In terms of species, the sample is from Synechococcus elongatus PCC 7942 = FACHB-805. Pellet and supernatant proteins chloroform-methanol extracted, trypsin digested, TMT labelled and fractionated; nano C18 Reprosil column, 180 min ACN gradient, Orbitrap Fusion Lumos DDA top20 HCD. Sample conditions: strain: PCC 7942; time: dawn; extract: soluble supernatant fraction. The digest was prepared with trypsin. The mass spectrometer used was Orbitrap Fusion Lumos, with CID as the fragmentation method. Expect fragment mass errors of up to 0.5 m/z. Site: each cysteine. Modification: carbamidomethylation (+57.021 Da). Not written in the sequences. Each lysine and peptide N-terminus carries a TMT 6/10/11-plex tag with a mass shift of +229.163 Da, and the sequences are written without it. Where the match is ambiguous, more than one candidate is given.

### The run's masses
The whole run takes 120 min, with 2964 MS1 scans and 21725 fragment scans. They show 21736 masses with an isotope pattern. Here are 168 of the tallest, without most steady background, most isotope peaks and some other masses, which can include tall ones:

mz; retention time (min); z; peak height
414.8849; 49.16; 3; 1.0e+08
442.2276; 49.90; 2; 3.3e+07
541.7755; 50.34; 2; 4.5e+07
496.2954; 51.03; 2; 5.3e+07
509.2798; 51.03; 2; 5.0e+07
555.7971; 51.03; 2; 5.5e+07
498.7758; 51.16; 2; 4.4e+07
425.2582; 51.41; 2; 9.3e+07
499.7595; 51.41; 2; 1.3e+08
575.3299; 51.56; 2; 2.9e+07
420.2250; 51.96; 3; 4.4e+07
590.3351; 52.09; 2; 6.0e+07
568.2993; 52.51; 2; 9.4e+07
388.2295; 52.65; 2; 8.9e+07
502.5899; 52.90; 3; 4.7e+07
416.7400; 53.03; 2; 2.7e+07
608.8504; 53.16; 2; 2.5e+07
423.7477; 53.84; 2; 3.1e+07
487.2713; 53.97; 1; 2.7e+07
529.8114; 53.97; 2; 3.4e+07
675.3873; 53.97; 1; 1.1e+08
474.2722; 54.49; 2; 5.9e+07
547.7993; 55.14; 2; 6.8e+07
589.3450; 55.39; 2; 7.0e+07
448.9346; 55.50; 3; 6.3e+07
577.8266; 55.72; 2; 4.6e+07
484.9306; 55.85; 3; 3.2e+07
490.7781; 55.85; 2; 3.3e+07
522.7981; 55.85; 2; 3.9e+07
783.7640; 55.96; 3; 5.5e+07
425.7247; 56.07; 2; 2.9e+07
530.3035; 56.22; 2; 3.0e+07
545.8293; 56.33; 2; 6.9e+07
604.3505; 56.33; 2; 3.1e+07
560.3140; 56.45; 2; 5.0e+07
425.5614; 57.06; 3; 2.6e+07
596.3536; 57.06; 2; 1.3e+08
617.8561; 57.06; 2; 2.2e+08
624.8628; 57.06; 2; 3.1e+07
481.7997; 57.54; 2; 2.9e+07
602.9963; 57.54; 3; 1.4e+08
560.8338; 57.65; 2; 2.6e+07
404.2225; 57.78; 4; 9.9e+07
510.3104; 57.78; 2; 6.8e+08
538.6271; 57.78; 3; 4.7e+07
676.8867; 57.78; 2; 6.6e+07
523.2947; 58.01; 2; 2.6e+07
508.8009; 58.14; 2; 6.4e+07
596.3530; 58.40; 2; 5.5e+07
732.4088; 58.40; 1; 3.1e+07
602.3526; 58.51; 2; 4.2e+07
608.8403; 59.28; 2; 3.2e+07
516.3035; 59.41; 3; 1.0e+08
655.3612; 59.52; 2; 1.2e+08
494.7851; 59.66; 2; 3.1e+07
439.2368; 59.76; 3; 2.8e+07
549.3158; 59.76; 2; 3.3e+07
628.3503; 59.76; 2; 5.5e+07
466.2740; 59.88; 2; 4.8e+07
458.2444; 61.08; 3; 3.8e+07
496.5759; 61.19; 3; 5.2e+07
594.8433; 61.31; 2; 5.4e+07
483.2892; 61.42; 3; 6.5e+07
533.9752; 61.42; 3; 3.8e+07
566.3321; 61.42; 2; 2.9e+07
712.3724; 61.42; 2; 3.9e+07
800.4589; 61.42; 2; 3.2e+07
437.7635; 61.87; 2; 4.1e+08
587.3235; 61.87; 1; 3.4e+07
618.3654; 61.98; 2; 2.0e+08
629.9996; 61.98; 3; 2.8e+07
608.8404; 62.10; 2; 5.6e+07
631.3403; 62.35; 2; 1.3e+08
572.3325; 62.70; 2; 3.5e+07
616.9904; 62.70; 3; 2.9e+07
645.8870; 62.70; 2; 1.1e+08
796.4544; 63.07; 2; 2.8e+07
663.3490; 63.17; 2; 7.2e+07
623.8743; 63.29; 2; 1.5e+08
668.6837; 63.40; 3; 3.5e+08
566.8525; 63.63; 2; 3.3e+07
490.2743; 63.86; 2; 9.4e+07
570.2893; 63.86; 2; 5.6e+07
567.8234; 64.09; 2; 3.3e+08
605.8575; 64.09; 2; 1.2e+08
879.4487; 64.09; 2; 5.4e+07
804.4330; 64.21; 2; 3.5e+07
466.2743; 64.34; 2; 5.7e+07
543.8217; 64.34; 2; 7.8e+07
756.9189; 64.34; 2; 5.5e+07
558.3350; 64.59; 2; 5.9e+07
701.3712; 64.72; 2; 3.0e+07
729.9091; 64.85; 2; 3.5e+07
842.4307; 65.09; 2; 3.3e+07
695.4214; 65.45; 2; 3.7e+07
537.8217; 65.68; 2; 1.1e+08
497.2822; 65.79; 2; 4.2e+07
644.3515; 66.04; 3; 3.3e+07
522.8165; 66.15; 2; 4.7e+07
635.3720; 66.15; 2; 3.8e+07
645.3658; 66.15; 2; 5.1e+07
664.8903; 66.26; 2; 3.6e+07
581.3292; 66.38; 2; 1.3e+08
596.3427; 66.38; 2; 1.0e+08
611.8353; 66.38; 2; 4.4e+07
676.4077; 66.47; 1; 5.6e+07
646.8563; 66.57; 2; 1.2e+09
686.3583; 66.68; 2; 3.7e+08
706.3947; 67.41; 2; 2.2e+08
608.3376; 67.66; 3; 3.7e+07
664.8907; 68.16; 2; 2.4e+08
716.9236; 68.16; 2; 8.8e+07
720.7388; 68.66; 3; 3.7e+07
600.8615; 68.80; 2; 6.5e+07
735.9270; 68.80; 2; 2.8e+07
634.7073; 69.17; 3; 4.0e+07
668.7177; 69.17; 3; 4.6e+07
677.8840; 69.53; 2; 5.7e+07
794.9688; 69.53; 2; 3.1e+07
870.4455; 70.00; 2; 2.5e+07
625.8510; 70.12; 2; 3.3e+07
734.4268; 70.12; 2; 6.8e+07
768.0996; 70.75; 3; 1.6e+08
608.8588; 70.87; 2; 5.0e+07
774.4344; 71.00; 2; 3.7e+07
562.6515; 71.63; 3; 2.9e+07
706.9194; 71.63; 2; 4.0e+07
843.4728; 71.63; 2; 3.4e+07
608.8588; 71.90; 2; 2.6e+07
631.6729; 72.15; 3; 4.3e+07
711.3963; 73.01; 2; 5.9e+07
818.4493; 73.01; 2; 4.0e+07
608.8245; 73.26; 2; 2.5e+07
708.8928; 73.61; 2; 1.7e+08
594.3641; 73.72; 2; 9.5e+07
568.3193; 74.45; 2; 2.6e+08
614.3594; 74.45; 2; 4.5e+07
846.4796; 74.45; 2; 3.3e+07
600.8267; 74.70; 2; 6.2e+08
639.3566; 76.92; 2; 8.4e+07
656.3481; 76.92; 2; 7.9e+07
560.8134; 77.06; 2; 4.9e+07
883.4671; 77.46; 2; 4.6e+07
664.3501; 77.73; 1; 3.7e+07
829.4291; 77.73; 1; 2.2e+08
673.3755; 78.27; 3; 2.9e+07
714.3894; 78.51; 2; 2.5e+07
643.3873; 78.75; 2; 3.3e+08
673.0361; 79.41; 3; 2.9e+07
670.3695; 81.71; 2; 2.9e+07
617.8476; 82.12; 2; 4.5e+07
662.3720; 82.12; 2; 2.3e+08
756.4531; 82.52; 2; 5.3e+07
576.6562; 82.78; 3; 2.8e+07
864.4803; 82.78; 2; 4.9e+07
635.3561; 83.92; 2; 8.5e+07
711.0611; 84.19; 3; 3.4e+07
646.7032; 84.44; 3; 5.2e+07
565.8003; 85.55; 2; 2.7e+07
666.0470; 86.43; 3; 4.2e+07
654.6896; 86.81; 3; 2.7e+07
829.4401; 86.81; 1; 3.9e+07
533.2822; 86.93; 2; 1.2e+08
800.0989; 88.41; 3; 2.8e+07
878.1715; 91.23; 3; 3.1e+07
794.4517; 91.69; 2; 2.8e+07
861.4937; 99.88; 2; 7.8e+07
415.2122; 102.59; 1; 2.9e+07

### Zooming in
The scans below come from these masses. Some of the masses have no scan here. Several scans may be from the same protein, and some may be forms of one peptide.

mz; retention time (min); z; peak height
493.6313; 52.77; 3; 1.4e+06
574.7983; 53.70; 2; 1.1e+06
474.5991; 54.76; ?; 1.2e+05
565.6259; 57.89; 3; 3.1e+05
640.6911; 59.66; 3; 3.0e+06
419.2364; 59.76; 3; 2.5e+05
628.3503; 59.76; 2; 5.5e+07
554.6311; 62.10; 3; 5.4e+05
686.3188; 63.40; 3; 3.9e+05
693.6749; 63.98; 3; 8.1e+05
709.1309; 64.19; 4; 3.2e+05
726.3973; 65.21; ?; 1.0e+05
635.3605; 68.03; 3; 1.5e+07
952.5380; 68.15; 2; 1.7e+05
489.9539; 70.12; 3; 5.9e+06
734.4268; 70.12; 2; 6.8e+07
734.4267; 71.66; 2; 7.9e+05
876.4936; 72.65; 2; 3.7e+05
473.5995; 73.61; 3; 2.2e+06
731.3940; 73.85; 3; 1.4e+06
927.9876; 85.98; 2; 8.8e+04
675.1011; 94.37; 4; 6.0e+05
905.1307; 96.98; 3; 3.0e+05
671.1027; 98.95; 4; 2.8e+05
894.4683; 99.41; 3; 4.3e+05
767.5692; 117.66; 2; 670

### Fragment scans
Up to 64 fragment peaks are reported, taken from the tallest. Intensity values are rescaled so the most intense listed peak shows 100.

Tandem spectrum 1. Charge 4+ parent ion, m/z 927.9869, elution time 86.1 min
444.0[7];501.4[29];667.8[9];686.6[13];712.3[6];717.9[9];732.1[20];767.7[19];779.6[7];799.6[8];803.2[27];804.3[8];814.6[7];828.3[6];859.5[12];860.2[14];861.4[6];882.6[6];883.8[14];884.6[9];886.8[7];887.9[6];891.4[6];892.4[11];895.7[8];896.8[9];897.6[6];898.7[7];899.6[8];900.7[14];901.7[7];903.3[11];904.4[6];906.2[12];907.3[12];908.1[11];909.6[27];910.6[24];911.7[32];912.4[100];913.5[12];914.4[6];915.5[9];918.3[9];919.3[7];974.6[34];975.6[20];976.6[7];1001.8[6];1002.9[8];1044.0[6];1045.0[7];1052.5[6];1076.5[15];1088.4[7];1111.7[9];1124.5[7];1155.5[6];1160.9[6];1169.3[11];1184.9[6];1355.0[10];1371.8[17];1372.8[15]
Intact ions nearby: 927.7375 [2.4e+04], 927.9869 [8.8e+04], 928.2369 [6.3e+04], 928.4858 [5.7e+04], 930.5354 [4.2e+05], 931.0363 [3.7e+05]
Possible identities: {"IAKDDIGYQAALTGQM[Oxidation]WPYHPEEFLALR picked at isotope +1": "60%", "IAKDDIGYQAALTGQMW[Oxidation]PYHPEEFLALR picked at isotope +1": "10%", "IAKDDIGYQ[Deamidated]AALTGQM[Oxidation]WPYHPEEFLALR": "10%"}
Protein: Bicarbonate-binding protein CmpA (cmpA, P39660)
Fragment matches, taking the likeliest candidate: {"b4²⁺": 444.0, "b5²⁺": 501.4, "b8²⁺": 667.8, "y11²⁺": 686.6, "b9²⁺": 732.1, "b10²⁺": 767.7, "y12²⁺": 779.6, "b11²⁺": 803.2, "b4": 886.8, "y23³⁺": 903.3, "y14-H2O²⁺": 908.1, "b20³⁺": 912.4, "y8": 974.6, "y8 iso1": 975.6, "b5": 1001.8, "b15²⁺": 1002.9, "y17²⁺": 1052.5, "b16²⁺": 1076.5, "y9": 1111.7, "b17²⁺": 1169.3, "y11": 1371.8, "y11 iso1": 1372.8}

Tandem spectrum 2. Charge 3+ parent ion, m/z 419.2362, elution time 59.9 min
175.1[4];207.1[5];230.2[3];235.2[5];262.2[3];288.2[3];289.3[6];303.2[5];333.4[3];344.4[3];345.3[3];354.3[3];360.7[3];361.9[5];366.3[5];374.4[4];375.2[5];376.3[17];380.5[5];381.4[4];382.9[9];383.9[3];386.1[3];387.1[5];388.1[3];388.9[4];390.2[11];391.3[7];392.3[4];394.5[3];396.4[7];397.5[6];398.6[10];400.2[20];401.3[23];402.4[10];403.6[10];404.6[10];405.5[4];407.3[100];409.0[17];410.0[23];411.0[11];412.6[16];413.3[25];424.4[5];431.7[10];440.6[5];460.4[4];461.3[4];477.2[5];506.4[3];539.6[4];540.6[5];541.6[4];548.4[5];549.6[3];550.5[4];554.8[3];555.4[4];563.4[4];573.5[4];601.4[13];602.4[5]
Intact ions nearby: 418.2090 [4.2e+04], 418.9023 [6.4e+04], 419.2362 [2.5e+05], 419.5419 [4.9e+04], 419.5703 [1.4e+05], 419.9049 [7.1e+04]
Possible identities: {"FEGDTTK": "90%"}
Protein: phosphoglucomutase (alpha-D-glucose-1,6-bisphosphate-dependent) (Synpcc7942_0156, Q31RY1)
Fragment matches: {"y1": 376.3, "b5²⁺": 390.2, "prec-H2O³⁺": 413.3, "y2": 477.2, "b2": 506.4, "b3": 563.4}

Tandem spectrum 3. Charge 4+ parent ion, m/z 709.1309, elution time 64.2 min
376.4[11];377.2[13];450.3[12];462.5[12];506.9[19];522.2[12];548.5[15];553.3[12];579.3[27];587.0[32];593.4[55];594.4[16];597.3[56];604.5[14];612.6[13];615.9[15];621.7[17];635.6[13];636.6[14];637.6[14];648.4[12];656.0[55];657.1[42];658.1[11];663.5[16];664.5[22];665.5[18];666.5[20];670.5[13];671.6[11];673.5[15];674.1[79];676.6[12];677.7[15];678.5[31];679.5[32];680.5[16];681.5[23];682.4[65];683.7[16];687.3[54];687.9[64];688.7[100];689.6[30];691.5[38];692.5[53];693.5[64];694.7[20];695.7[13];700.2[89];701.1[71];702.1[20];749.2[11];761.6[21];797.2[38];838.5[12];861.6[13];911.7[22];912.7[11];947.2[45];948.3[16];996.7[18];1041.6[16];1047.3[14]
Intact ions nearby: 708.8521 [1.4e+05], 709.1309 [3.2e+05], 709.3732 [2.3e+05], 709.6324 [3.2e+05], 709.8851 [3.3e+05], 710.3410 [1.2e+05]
Possible identities: {"M[Oxidation]NIHTVATQAFSDQKPGTSGLR": "99%"}
Protein: phosphoglucomutase (alpha-D-glucose-1,6-bisphosphate-dependent) (Synpcc7942_0156, Q31RY1)
Fragment matches: {"b1": 377.2, "b7²⁺": 506.9, "y9²⁺": 587.0, "b3": 604.5, "y7": 687.3, "y11²⁺": 687.9, "y12²⁺": 761.6, "y13²⁺": 797.2, "y15²⁺": 911.7, "y16²⁺": 947.2, "y17²⁺": 996.7, "y18²⁺": 1047.3}

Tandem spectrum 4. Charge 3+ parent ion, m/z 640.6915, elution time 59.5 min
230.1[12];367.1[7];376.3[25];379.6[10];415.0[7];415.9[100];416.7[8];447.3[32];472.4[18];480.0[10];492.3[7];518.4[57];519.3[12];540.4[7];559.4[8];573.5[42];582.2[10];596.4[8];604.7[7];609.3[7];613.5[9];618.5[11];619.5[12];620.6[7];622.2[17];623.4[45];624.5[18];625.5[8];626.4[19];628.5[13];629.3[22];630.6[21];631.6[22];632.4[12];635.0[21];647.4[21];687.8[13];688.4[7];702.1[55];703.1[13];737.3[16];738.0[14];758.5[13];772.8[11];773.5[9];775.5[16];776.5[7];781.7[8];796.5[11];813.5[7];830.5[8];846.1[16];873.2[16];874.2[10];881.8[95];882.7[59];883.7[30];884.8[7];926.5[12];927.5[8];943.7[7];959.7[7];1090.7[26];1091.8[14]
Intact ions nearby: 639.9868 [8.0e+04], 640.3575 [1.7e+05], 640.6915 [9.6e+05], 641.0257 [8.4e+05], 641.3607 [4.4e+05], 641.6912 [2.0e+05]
Possible identities: {"VTREDLW[Oxidation]QEAAK": "75%"}
Protein: Bicarbonate-binding protein CmpA (cmpA, P39660), if the peptide is right
Fragment matches: {"y1": 376.3, "b5²⁺": 415.9, "y2": 447.3, "b6²⁺": 472.4, "y3": 518.4, "y3 iso1": 519.3, "b7²⁺": 573.5, "b8-H2O²⁺": 628.5, "prec-H2O³⁺": 635.0, "y4": 647.4, "b9²⁺": 702.1, "b11²⁺": 772.8, "y5": 775.5, "y5 iso1": 776.5, "y11²⁺": 796.5, "b5-NH3": 813.5, "b5": 830.5, "b6": 943.7, "y7": 1090.7, "y7 iso1": 1091.8}

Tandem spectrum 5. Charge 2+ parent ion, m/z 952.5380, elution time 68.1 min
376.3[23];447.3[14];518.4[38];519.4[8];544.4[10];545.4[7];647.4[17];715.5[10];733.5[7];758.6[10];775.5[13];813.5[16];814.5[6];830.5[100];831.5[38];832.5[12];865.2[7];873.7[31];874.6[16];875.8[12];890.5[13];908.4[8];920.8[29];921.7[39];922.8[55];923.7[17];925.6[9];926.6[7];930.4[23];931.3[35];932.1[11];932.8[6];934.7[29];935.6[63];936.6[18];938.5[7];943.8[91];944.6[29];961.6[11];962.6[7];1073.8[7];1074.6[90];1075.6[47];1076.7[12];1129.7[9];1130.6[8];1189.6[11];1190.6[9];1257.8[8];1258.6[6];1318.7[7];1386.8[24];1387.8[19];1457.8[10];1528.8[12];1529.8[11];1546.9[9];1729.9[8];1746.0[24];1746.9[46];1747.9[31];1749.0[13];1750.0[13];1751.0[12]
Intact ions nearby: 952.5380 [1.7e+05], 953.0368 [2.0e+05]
Possible identities: {"VTREDLWQEAAK": "99%"}
Protein: Bicarbonate-binding protein CmpA (cmpA, P39660)
Fragment matches: {"y1": 376.3, "y2": 447.3, "y3": 518.4, "y3 iso1": 519.4, "y4": 647.4, "b4": 715.5, "y5": 775.5, "b5-NH3": 813.5, "b5-NH3 iso1": 814.5, "b5": 830.5, "b5 iso1": 831.5, "b6-H2O": 925.6, "prec-H2O²⁺": 943.8, "y6": 961.6, "y6 iso1": 962.6, "y7": 1074.6, "y7 iso1": 1075.6, "b7": 1129.7, "b7 iso1": 1130.6, "y8": 1189.6, "y8 iso1": 1190.6, "b8": 1257.8, "b8 iso1": 1258.6, "y9": 1318.7, "b9": 1386.8, "b9 iso1": 1387.8, "b10": 1457.8, "b11": 1528.8, "b11 iso1": 1529.8}

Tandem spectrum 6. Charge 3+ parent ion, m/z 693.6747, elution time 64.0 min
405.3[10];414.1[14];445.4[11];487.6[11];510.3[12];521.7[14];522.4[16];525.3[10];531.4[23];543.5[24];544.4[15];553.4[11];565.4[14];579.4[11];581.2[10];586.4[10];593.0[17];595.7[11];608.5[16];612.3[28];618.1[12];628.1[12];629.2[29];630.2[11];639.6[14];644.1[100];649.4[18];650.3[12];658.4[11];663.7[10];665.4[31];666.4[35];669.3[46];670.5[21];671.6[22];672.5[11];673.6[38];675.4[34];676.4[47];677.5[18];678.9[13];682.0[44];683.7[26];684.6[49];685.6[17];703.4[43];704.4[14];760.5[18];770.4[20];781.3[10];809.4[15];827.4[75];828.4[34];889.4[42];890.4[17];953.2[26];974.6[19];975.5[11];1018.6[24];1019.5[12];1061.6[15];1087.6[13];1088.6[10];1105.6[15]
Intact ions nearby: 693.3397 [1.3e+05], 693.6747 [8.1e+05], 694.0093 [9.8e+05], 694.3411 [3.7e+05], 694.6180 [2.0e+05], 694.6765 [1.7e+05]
Possible identities: {"VTLCGEESFGTGSNHVR": "99%"}
Protein: phosphoglucomutase (alpha-D-glucose-1,6-bisphosphate-dependent) (Synpcc7942_0156, Q31RY1)
Fragment matches: {"y4": 525.3, "y10²⁺": 531.4, "b3": 543.5, "b8²⁺": 553.4, "y5": 612.3, "y6": 669.3, "y6 iso1": 670.5, "b4": 703.4, "b4 iso1": 704.4, "b5": 760.5, "y7": 770.4, "y8": 827.4, "y8 iso1": 828.4, "b6": 889.4, "b6 iso1": 890.4, "b16²⁺": 953.2, "y9": 974.6, "y9 iso1": 975.5, "b7": 1018.6, "b7 iso1": 1019.5, "y10": 1061.6, "b8": 1105.6}

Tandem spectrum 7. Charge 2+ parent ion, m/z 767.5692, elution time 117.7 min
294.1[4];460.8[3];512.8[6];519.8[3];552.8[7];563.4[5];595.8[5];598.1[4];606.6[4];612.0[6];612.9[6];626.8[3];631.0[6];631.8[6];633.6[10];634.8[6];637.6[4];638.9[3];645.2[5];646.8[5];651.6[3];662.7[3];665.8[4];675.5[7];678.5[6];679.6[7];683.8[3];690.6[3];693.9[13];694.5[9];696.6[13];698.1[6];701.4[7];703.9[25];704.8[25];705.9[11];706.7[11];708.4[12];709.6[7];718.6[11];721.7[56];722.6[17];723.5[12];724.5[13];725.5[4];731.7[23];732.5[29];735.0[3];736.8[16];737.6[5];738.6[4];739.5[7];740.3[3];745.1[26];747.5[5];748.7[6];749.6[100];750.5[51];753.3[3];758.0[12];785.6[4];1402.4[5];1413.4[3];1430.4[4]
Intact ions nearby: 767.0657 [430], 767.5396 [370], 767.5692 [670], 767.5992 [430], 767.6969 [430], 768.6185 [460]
Possible identities: unknown

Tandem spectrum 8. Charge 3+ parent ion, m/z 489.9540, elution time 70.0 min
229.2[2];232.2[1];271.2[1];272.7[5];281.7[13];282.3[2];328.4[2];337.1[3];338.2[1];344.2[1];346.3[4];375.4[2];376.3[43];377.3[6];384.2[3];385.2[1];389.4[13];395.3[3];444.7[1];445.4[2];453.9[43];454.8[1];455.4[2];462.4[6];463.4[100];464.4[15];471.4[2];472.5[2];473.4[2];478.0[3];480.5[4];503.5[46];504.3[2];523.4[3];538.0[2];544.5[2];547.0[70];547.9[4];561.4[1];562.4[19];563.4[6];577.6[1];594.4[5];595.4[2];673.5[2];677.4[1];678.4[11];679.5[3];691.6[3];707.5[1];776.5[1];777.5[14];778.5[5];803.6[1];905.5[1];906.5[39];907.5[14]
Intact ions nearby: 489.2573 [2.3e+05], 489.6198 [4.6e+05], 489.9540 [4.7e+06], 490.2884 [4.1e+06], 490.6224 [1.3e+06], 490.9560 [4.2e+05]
Possible identities: {"YGLDVEVSK": "99%"}
Protein: Bicarbonate-binding protein CmpA (cmpA, P39660)
Fragment matches: {"y3²⁺": 281.7, "y4²⁺": 346.3, "y1": 376.3, "y1 iso1": 377.3, "b5²⁺": 389.4, "y2": 463.4, "y2 iso1": 464.4, "b7²⁺": 503.5, "y3-H2O": 544.5, "b8²⁺": 547.0, "y3": 562.4, "y4-H2O": 673.5, "b4": 678.4, "b4 iso1": 679.5, "y4": 691.6, "b5": 777.5, "b5 iso1": 778.5, "y6": 905.5, "b6": 906.5, "b6 iso1": 907.5}

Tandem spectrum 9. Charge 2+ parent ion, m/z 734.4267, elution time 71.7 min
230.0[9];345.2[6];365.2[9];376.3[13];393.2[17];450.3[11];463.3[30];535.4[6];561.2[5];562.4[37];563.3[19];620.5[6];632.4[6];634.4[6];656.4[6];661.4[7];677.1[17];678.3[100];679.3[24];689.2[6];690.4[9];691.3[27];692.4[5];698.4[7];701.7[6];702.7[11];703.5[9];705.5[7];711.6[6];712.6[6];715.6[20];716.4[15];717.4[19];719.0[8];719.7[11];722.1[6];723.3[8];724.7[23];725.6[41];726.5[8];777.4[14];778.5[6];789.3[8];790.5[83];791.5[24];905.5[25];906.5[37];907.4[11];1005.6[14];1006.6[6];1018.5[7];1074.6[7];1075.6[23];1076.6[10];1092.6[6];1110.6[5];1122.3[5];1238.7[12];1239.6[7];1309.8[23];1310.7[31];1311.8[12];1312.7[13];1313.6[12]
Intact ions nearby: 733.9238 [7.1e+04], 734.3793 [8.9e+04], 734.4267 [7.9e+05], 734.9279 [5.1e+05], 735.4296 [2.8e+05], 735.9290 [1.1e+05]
The same neutral mass as scan 8, at another charge, but 2 min later. The peaks in common include that scan's b4, b5, b6, y1, y2, y3, y4 and y6.
Possible identities: {"YGLDVEVSK": "99%"}
Protein: Bicarbonate-binding protein CmpA (cmpA, P39660)
Fragment matches: {"a1": 365.2, "y1": 376.3, "b1": 393.2, "b2": 450.3, "y2": 463.3, "a3": 535.4, "y3": 562.4, "b3": 563.3, "b4-NH3": 661.4, "b4": 678.3, "b4 iso1": 679.3, "y4": 691.3, "y4 iso1": 692.4, "prec-H2O²⁺": 725.6, "b5": 777.4, "b5 iso1": 778.5, "y5": 790.5, "y5 iso1": 791.5, "y6": 905.5, "b6": 906.5, "b6 iso1": 907.4, "b7": 1005.6, "b7 iso1": 1006.6, "y7": 1018.5, "b8-H2O": 1074.6, "y8": 1075.6, "y8 iso1": 1076.6, "b8": 1092.6}

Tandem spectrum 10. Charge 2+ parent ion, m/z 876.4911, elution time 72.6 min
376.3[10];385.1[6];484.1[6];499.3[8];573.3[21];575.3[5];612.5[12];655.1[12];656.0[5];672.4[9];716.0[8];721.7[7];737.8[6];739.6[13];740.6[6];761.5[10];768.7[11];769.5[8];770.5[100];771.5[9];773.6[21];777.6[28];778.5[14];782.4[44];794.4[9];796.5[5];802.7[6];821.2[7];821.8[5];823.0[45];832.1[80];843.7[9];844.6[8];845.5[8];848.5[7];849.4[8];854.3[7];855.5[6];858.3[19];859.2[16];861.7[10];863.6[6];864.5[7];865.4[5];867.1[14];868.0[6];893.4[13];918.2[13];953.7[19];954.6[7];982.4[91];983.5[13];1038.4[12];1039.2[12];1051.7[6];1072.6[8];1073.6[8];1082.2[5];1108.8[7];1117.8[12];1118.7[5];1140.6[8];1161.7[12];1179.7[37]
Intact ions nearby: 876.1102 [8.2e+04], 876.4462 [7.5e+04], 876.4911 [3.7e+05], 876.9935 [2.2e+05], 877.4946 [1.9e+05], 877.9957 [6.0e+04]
Possible identities: {"GIVLGTPPSQPSEAVA": "80%"}
Protein: Flavoprotein (Synpcc7942_1809, Q31M80), if the peptide is right
Fragment matches: {"b3": 499.3, "y6": 573.3, "b4": 612.5, "b6": 770.5, "b6 iso1": 771.5, "y10": 982.4, "y10 iso1": 983.5, "b9": 1051.7, "y12": 1140.6, "b10-H2O": 1161.7, "b10": 1179.7}

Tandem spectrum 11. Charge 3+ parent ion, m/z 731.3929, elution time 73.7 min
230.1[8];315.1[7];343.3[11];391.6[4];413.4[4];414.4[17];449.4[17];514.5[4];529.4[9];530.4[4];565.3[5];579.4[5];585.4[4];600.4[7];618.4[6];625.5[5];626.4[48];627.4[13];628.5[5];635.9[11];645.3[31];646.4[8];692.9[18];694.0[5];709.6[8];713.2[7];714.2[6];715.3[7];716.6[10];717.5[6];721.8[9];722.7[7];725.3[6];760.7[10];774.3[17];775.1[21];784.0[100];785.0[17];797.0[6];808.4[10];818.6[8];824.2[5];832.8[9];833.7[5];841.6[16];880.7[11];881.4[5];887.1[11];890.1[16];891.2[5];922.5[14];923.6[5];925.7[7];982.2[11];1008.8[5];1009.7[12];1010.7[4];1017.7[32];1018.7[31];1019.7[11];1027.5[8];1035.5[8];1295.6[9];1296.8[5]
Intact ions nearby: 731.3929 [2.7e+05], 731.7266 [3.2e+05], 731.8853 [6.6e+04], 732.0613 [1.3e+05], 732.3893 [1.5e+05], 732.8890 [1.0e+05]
Possible identities: {"LAPN[Deamidated]RDFILNYPQTSGR": "99%"}
Protein: Bicarbonate-binding protein CmpA (cmpA, P39660)
Fragment matches: {"b1": 343.3, "b2": 414.4, "b6²⁺": 449.4, "b8²⁺": 579.4, "b4": 626.4, "b4 iso1": 627.4, "b9²⁺": 635.9, "y6": 645.3, "y6 iso1": 646.4, "b10²⁺": 692.9, "b11²⁺": 774.3, "y13²⁺": 784.0, "y7": 808.4, "y14²⁺": 841.6, "b13²⁺": 887.1, "y15²⁺": 890.1, "y8": 922.5, "y8 iso1": 923.6, "y16²⁺": 925.7, "b16²⁺": 1009.7, "b7-NH3": 1027.5, "y9": 1035.5, "y11": 1295.6, "y11 iso1": 1296.8}

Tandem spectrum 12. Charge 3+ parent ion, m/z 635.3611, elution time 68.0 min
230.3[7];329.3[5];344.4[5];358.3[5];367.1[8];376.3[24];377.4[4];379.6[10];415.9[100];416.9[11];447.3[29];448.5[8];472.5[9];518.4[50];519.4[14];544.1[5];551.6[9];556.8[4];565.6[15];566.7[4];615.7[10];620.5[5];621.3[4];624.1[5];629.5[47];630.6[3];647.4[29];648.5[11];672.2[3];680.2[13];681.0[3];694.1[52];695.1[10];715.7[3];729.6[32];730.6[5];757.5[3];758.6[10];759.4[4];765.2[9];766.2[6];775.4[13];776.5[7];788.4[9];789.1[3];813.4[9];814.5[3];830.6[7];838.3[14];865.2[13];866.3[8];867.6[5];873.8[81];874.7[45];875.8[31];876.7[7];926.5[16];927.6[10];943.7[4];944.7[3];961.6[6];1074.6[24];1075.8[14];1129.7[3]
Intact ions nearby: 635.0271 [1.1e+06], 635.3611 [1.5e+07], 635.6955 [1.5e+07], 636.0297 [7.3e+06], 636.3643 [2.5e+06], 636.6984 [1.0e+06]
The same neutral mass as scan 5, in a different charge state and at about the same time. Recurring here: that scan's b7, y1, y2, y3, y4, y5, y6 and y7.
Possible identities: {"VTREDLWQEAAK": "99%"}
Protein: Bicarbonate-binding protein CmpA (cmpA, P39660)
Fragment matches: {"b1": 329.3, "y1": 376.3, "y1 iso1": 377.4, "b5²⁺": 415.9, "y2": 447.3, "y2 iso1": 448.5, "b6²⁺ or y6-H2O²⁺": 472.5, "y3": 518.4, "y3 iso1": 519.4, "b7²⁺": 565.6, "b8-H2O²⁺": 620.5, "y4": 647.4, "y4 iso1": 648.5, "b9²⁺": 694.1, "b10²⁺": 729.6, "y5-H2O": 757.5, "b11²⁺": 765.2, "y5": 775.4, "y5 iso1": 776.5, "y11²⁺": 788.4, "b5-NH3": 813.4, "b5-NH3 iso1": 814.5, "y6": 961.6, "y7": 1074.6, "y7 iso1": 1075.8, "b7": 1129.7}

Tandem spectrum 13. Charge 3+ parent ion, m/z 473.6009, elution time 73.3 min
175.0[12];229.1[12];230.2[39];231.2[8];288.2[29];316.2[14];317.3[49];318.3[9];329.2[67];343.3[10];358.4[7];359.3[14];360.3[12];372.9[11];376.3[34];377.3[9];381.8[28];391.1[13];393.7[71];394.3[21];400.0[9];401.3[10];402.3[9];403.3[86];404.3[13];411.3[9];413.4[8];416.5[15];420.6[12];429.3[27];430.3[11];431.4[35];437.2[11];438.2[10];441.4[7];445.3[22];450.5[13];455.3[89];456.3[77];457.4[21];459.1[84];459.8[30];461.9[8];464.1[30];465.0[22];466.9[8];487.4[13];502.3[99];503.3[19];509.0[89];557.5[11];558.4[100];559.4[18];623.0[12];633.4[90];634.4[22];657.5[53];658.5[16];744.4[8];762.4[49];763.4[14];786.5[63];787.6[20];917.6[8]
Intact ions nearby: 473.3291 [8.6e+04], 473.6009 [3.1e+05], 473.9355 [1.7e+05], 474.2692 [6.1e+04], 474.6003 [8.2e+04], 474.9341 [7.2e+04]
Possible identities: {"TGVAVEMVDLR": "99%"}
Protein: Flavoprotein (Synpcc7942_1809, Q31M80)
Fragment matches: {"y1": 175.0, "y2": 288.2, "y5²⁺": 317.3, "b5²⁺": 329.2, "y6²⁺": 381.8, "b6²⁺": 393.7, "y3": 403.3, "y3 iso1": 404.3, "y7²⁺": 431.4, "b7-H2O²⁺": 450.5, "b7²⁺": 459.1, "y8²⁺": 466.9, "b3": 487.4, "y4": 502.3, "y4 iso1": 503.3, "b8²⁺": 509.0, "b9-H2O²⁺": 557.5, "b4": 558.4, "b4 iso1": 559.4, "b10²⁺": 623.0, "y5": 633.4, "y5 iso1": 634.4, "b5": 657.5, "b5 iso1": 658.5, "y6": 762.4, "y6 iso1": 763.4, "b6": 786.5, "b6 iso1": 787.6, "b7": 917.6}

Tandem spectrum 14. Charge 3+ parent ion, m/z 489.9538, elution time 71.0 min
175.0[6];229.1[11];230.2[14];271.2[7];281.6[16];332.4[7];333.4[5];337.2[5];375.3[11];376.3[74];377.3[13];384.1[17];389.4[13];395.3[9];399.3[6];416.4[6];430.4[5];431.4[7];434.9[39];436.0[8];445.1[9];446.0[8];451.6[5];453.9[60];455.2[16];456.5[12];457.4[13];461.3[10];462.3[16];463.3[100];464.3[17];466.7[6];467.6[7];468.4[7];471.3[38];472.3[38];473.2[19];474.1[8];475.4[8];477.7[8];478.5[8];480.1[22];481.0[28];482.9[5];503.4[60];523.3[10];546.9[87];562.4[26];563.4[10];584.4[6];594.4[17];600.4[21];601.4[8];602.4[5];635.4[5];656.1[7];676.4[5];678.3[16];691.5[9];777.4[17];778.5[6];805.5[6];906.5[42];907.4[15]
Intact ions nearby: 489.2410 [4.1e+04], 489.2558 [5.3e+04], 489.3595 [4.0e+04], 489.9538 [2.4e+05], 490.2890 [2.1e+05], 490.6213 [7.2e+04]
Same precursor as scan 8. Recurring here: scan 8's b5²⁺, b6, b7²⁺, b8²⁺, y1, y2, y3 and y4.
Possible identities: {"YGLDVEVSK": "99%"}
Protein: Bicarbonate-binding protein CmpA (cmpA, P39660)
Fragment matches: {"y4-H2O²⁺": 337.2, "y1": 376.3, "y1 iso1": 377.3, "b5²⁺": 389.4, "y2": 463.3, "y2 iso1": 464.3, "b7²⁺": 503.4, "b8²⁺": 546.9, "y3": 562.4, "b4": 678.3, "y4": 691.5, "b5": 777.4, "b5 iso1": 778.5, "b6": 906.5, "b6 iso1": 907.4}

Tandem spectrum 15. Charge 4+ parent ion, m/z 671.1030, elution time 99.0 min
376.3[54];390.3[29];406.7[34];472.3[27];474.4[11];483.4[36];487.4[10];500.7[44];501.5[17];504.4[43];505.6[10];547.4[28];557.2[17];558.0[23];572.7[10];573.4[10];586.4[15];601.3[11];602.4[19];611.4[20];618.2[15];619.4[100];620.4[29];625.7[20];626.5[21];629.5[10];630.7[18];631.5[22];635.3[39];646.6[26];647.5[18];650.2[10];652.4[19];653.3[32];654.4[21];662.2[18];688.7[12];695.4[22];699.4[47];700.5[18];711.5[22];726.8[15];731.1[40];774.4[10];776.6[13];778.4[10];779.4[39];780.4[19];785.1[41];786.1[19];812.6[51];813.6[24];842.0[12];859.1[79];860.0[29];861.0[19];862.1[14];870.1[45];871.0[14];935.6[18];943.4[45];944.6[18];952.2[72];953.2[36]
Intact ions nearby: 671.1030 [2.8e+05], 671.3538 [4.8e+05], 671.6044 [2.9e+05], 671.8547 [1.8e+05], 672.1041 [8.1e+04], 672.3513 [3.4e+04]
Possible identities: {"ATLALLMGLM[Oxidation]EAQQWCDQK": "98%"}
Protein: Bicarbonate-binding protein CmpA (cmpA, P39660)
Fragment matches: {"y1": 376.3, "y5²⁺": 483.4, "a3": 487.4, "y2": 504.4, "y6²⁺": 547.4, "b4": 586.4, "y3-H2O": 601.3, "y3-NH3": 602.4, "y7²⁺": 611.4, "y3": 619.4, "y3 iso1": 620.4, "b11²⁺": 695.4, "b5": 699.4, "b5 iso1": 700.5, "y9²⁺": 711.5, "b12²⁺": 731.1, "y4": 779.4, "y4 iso1": 780.4, "y10²⁺": 785.1, "b6": 812.6, "b6 iso1": 813.6, "b14²⁺": 859.1, "y12²⁺": 870.1, "y13²⁺": 935.6, "b15²⁺": 952.2}

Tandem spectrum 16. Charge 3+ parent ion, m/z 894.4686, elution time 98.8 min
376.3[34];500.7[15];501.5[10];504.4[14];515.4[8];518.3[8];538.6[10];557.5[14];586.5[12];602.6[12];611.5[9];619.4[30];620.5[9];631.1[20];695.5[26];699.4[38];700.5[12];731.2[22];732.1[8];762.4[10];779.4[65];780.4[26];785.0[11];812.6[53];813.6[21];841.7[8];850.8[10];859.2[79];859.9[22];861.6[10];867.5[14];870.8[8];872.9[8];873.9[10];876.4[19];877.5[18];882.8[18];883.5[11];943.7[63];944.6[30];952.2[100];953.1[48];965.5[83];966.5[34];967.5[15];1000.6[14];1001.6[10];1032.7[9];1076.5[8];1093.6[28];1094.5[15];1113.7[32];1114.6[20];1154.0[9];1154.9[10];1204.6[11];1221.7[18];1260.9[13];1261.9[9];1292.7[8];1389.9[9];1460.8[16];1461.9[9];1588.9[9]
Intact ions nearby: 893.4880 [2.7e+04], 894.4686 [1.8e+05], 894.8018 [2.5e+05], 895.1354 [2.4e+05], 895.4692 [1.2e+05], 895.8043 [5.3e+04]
The same neutral mass as scan 15, in a different charge state and at about the same time. Recurring here: that scan's b14²⁺, b15²⁺, y1, y2, y3, y4, y7²⁺ and y10²⁺.
Possible identities: {"ATLALLMGLM[Oxidation]EAQQWCDQK": "99%"}
Protein: Bicarbonate-binding protein CmpA (cmpA, P39660)
Fragment matches: {"y1": 376.3, "y2": 504.4, "b3": 515.4, "b9²⁺": 557.5, "b4": 586.5, "y7²⁺": 611.5, "y3": 619.4, "y3 iso1": 620.5, "b10²⁺": 631.1, "b11²⁺": 695.5, "b5": 699.4, "b5 iso1": 700.5, "b12²⁺": 731.2, "y4-NH3": 762.4, "y4": 779.4, "y4 iso1": 780.4, "y10²⁺": 785.0, "b6": 812.6, "b6 iso1": 813.6, "y11²⁺": 841.7, "b14²⁺": 859.2, "b7": 943.7, "b7 iso1": 944.6, "b15²⁺": 952.2, "y5": 965.5, "y5 iso1": 966.5, "b8": 1000.6, "b8 iso1": 1001.6, "y6-NH3": 1076.5, "y6": 1093.6, "y6 iso1": 1094.5, "b9": 1113.7, "b9 iso1": 1114.6, "b18²⁺": 1154.0, "y7-NH3": 1204.6, "y7": 1221.7, "b10": 1260.9, "b10 iso1": 1261.9, "y8": 1292.7, "b11": 1389.9, "b12": 1460.8, "b12 iso1": 1461.9, "b13": 1588.9}

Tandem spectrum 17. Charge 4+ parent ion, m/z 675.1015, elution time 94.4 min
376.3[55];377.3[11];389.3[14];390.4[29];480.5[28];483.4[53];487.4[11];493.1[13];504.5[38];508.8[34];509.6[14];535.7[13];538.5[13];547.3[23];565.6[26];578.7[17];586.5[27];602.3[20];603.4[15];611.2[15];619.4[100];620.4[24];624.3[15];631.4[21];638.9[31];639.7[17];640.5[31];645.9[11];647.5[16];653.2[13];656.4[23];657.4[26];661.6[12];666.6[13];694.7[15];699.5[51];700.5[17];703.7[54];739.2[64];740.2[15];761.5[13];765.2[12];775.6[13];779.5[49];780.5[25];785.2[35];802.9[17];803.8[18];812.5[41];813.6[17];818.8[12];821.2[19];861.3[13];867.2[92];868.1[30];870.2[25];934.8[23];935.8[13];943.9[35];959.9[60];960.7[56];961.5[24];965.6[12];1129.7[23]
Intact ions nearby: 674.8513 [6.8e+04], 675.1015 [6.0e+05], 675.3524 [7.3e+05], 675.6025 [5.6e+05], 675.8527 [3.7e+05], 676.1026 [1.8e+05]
Against scan 16, this peptide measures about 15.99 Da heavier. Shared peaks include scan 16's b5, b6, y1, y2, y3, y4, y5 and y10²⁺. Shifted by that mass, divided by the ion's charge: that scan's b9 to 1129.7, b9²⁺ to 565.6, b10²⁺ to 638.9, b11²⁺ to 703.7, b12²⁺ to 739.2.
Possible identities: {"ATLALLM[Oxidation]GLM[Oxidation]EAQQWCDQK": "99%"}
Protein: Bicarbonate-binding protein CmpA (cmpA, P39660)
Fragment matches: {"y1": 376.3, "y1 iso1": 377.3, "y4²⁺": 390.4, "y5²⁺": 483.4, "a3 or y2-NH3": 487.4, "y2": 504.5, "b9²⁺": 565.6, "b4": 586.5, "y3": 619.4, "y3 iso1": 620.4, "b10²⁺": 638.9, "b5": 699.5, "b5 iso1": 700.5, "b11²⁺": 703.7, "b12²⁺": 739.2, "y4": 779.5, "y4 iso1": 780.5, "y10²⁺": 785.2, "b13²⁺": 802.9, "b6": 812.5, "b6 iso1": 813.6, "b14²⁺": 867.2, "y12²⁺": 870.2, "y13²⁺": 943.9, "y5": 965.6, "b9": 1129.7}

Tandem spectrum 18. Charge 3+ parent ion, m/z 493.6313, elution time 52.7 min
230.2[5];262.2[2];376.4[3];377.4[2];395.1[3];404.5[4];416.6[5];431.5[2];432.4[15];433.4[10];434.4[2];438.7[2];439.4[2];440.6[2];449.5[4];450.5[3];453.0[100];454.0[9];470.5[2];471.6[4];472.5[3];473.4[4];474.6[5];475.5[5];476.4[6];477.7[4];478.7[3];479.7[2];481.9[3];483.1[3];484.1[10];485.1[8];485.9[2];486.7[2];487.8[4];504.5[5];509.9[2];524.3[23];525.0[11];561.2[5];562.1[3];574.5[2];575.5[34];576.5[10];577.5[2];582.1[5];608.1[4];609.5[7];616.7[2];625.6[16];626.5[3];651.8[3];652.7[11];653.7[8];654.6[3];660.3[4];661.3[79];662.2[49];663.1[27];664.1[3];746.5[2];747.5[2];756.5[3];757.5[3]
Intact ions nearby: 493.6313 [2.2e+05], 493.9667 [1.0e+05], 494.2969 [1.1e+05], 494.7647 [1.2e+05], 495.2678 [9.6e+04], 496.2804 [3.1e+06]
Possible identities: {"SDKDAAGK": "99%"}
Protein: Photosystem I reaction center subunit III (psaF, P31083)
Fragment matches: {"y1": 376.4, "b2": 432.4, "b4²⁺": 453.0, "y3": 504.5, "y4": 575.5, "y4 iso1": 576.5}

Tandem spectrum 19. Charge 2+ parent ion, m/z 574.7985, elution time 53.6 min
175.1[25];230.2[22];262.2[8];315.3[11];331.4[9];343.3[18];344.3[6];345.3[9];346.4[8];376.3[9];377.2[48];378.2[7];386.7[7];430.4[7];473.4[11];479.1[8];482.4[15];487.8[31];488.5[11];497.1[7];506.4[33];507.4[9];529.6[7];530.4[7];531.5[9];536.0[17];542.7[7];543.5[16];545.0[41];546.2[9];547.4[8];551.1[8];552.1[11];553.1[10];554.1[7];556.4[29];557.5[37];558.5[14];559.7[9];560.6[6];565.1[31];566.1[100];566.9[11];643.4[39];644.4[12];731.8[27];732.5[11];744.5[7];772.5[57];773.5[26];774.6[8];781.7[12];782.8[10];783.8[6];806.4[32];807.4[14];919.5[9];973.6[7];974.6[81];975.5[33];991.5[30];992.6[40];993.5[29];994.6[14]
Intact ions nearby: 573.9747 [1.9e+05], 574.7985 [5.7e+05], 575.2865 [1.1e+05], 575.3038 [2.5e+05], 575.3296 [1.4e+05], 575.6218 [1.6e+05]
Possible identities: {"LYHESDR": "98%"}
Protein: Thioredoxin reductase (Synpcc7942_0623, Q31QL4)
Fragment matches: {"y1": 175.1, "a1": 315.3, "b1": 343.3, "y3": 377.2, "y3 iso1": 378.2, "b5²⁺": 430.4, "b6²⁺": 487.8, "b2": 506.4, "b2 iso1": 507.4, "prec-H2O²⁺": 566.1, "b3 or y5": 643.4, "a4": 744.5, "b4": 772.5, "b4 iso1": 773.5, "y6": 806.4, "y6 iso1": 807.4, "b6": 974.6, "b6 iso1": 975.5}

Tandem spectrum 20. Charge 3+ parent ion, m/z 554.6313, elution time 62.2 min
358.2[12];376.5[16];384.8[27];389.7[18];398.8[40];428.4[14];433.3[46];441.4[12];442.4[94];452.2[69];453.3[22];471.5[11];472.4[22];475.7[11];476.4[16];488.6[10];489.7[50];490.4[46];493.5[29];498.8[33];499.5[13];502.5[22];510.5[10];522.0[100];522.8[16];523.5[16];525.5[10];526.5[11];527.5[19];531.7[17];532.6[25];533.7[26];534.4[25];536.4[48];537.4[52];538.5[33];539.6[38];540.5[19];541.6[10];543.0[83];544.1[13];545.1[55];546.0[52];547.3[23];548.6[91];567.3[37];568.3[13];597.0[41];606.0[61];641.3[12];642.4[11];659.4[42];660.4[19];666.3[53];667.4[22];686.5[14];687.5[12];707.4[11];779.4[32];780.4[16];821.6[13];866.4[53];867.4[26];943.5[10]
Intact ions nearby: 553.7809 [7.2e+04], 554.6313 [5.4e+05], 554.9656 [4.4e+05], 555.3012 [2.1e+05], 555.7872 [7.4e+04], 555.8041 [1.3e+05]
Possible identities: {"LAGSTHSLVDYNR": "99%"}
Protein: Aspartyl/glutamyl-tRNA(Asn/Gln) amidotransferase subunit B (gatB, Q31S19)
Fragment matches: {"b6²⁺": 398.8, "b7²⁺": 442.4, "y3": 452.2, "b8²⁺": 498.8, "y8²⁺": 502.5, "y4": 567.3, "y4 iso1": 568.3, "b10²⁺": 606.0, "b5": 659.4, "y5": 666.3, "y5 iso1": 667.4, "y6": 779.4, "y6 iso1": 780.4, "y7": 866.4, "y7 iso1": 867.4}

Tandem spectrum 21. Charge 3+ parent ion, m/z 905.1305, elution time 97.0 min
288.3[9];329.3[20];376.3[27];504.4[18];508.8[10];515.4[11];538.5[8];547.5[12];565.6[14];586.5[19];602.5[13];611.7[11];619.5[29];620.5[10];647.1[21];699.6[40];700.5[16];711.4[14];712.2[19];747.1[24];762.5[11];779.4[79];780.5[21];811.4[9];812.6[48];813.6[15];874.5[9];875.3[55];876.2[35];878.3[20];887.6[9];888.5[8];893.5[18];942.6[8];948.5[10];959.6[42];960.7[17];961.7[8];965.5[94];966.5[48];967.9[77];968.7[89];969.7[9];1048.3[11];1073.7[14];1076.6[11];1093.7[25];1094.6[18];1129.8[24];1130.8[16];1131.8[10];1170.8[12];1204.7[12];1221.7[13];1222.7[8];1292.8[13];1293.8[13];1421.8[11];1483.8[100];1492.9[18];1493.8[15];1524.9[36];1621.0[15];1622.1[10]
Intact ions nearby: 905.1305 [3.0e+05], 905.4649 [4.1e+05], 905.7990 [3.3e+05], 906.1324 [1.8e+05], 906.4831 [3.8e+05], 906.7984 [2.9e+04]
Compared with scan 17, the neutral mass is about 15.99 Da heavier. Shared peaks include scan 17's b6, b9, b9²⁺, y1, y2, y3, y4 and y5. Shifted by that mass, divided by the ion's charge: scan 17's b12²⁺ to 747.1, b14²⁺ to 875.3, y12²⁺ to 878.3.
Possible identities: {"ATLALLM[Oxidation]GLM[Dioxidation]EAQQWCDQK": "75%"}
Protein: Bicarbonate-binding protein CmpA (cmpA, P39660), if the peptide is right
Fragment matches: {"y1": 376.3, "y2": 504.4, "b3": 515.4, "y6²⁺": 547.5, "b9²⁺": 565.6, "b4": 586.5, "y3": 619.5, "y3 iso1": 620.5, "b10²⁺ or y8²⁺": 647.1, "b5": 699.6, "b5 iso1": 700.5, "y9²⁺ or b11²⁺": 711.4, "b12²⁺": 747.1, "y4": 779.4, "y4 iso1": 780.5, "b6": 812.6, "b6 iso1": 813.6, "b14²⁺": 875.3, "y12²⁺": 878.3, "y13-H2O²⁺ or b7-NH3": 942.6, "y5-NH3": 948.5, "b7": 959.6, "b7 iso1": 960.7, "y5": 965.5, "y5 iso1": 966.5, "b15²⁺": 967.9, "b16²⁺": 1048.3, "y6-NH3": 1076.6, "y6": 1093.7, "y6 iso1": 1094.6, "b9": 1129.8, "b9 iso1": 1130.8, "y7-NH3": 1204.7, "y7": 1221.7, "y7 iso1": 1222.7, "b10": 1292.8, "b10 iso1": 1293.8, "y9 or b11": 1421.8, "b12": 1492.9, "b12 iso1": 1493.8, "b13": 1621.0, "b13 iso1": 1622.1}

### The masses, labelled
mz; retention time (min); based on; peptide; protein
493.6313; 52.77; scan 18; SDKDAAGK; psaF
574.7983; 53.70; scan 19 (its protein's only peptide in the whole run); LYHESDR; Thioredoxin reductase (Q31QL4) (rests on one peptide)
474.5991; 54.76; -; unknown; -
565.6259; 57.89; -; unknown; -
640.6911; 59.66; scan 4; VTREDLW[Oxidation]QEAAK (uncertain); cmpA, if the peptide is right
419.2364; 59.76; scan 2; FEGDTTK; phosphoglucomutase (alpha-D-glucose-1,6-bisphosphate-dependent) (Q31RY1)
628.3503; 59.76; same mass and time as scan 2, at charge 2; FEGDTTK; phosphoglucomutase (alpha-D-glucose-1,6-bisphosphate-dependent) (Q31RY1)
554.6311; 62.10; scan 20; LAGSTHSLVDYNR; gatB
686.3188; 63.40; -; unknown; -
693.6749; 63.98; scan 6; VTLCGEESFGTGSNHVR; phosphoglucomutase (alpha-D-glucose-1,6-bisphosphate-dependent) (Q31RY1)
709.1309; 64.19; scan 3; M[Oxidation]NIHTVATQAFSDQKPGTSGLR; phosphoglucomutase (alpha-D-glucose-1,6-bisphosphate-dependent) (Q31RY1)
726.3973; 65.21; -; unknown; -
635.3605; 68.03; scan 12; VTREDLWQEAAK; cmpA
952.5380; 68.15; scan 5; VTREDLWQEAAK; cmpA
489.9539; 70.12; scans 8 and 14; YGLDVEVSK; cmpA
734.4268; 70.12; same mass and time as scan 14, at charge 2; YGLDVEVSK; cmpA
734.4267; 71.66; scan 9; YGLDVEVSK; cmpA
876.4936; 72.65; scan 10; GIVLGTPPSQPSEAVA (uncertain); Flavoprotein (Q31M80), if the peptide is right
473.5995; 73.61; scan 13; TGVAVEMVDLR; Flavoprotein (Q31M80)
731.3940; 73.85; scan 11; LAPN[Deamidated]RDFILNYPQTSGR; cmpA
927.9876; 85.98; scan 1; IAKDDIGYQAALTGQM[Oxidation]WPYHPEEFLALR picked at isotope +1 (modification uncertain); cmpA
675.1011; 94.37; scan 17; ATLALLM[Oxidation]GLM[Oxidation]EAQQWCDQK; cmpA
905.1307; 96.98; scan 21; ATLALLM[Oxidation]GLM[Dioxidation]EAQQWCDQK (uncertain); cmpA, if the peptide is right
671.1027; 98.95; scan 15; ATLALLMGLM[Oxidation]EAQQWCDQK; cmpA
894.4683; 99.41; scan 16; ATLALLMGLM[Oxidation]EAQQWCDQK; cmpA
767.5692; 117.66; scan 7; unknown; -

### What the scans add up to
- Scans 1, 5, 8, 9, 11, 12, 14, 15, 16 and 17: 5 peptides of Bicarbonate-binding protein CmpA (cmpA, P39660). These scans cover residues 84-92, 166-182, 246-273, 283-301 and 396-407 of its 450 residues. Scans 4 and 21 may belong here too.
- Scans 2, 3 and 6: 3 peptides of phosphoglucomutase (alpha-D-glucose-1,6-bisphosphate-dependent) (Synpcc7942_0156, Q31RY1). These scans cover residues 1-22, 358-374 and 502-508 of its 543 residues.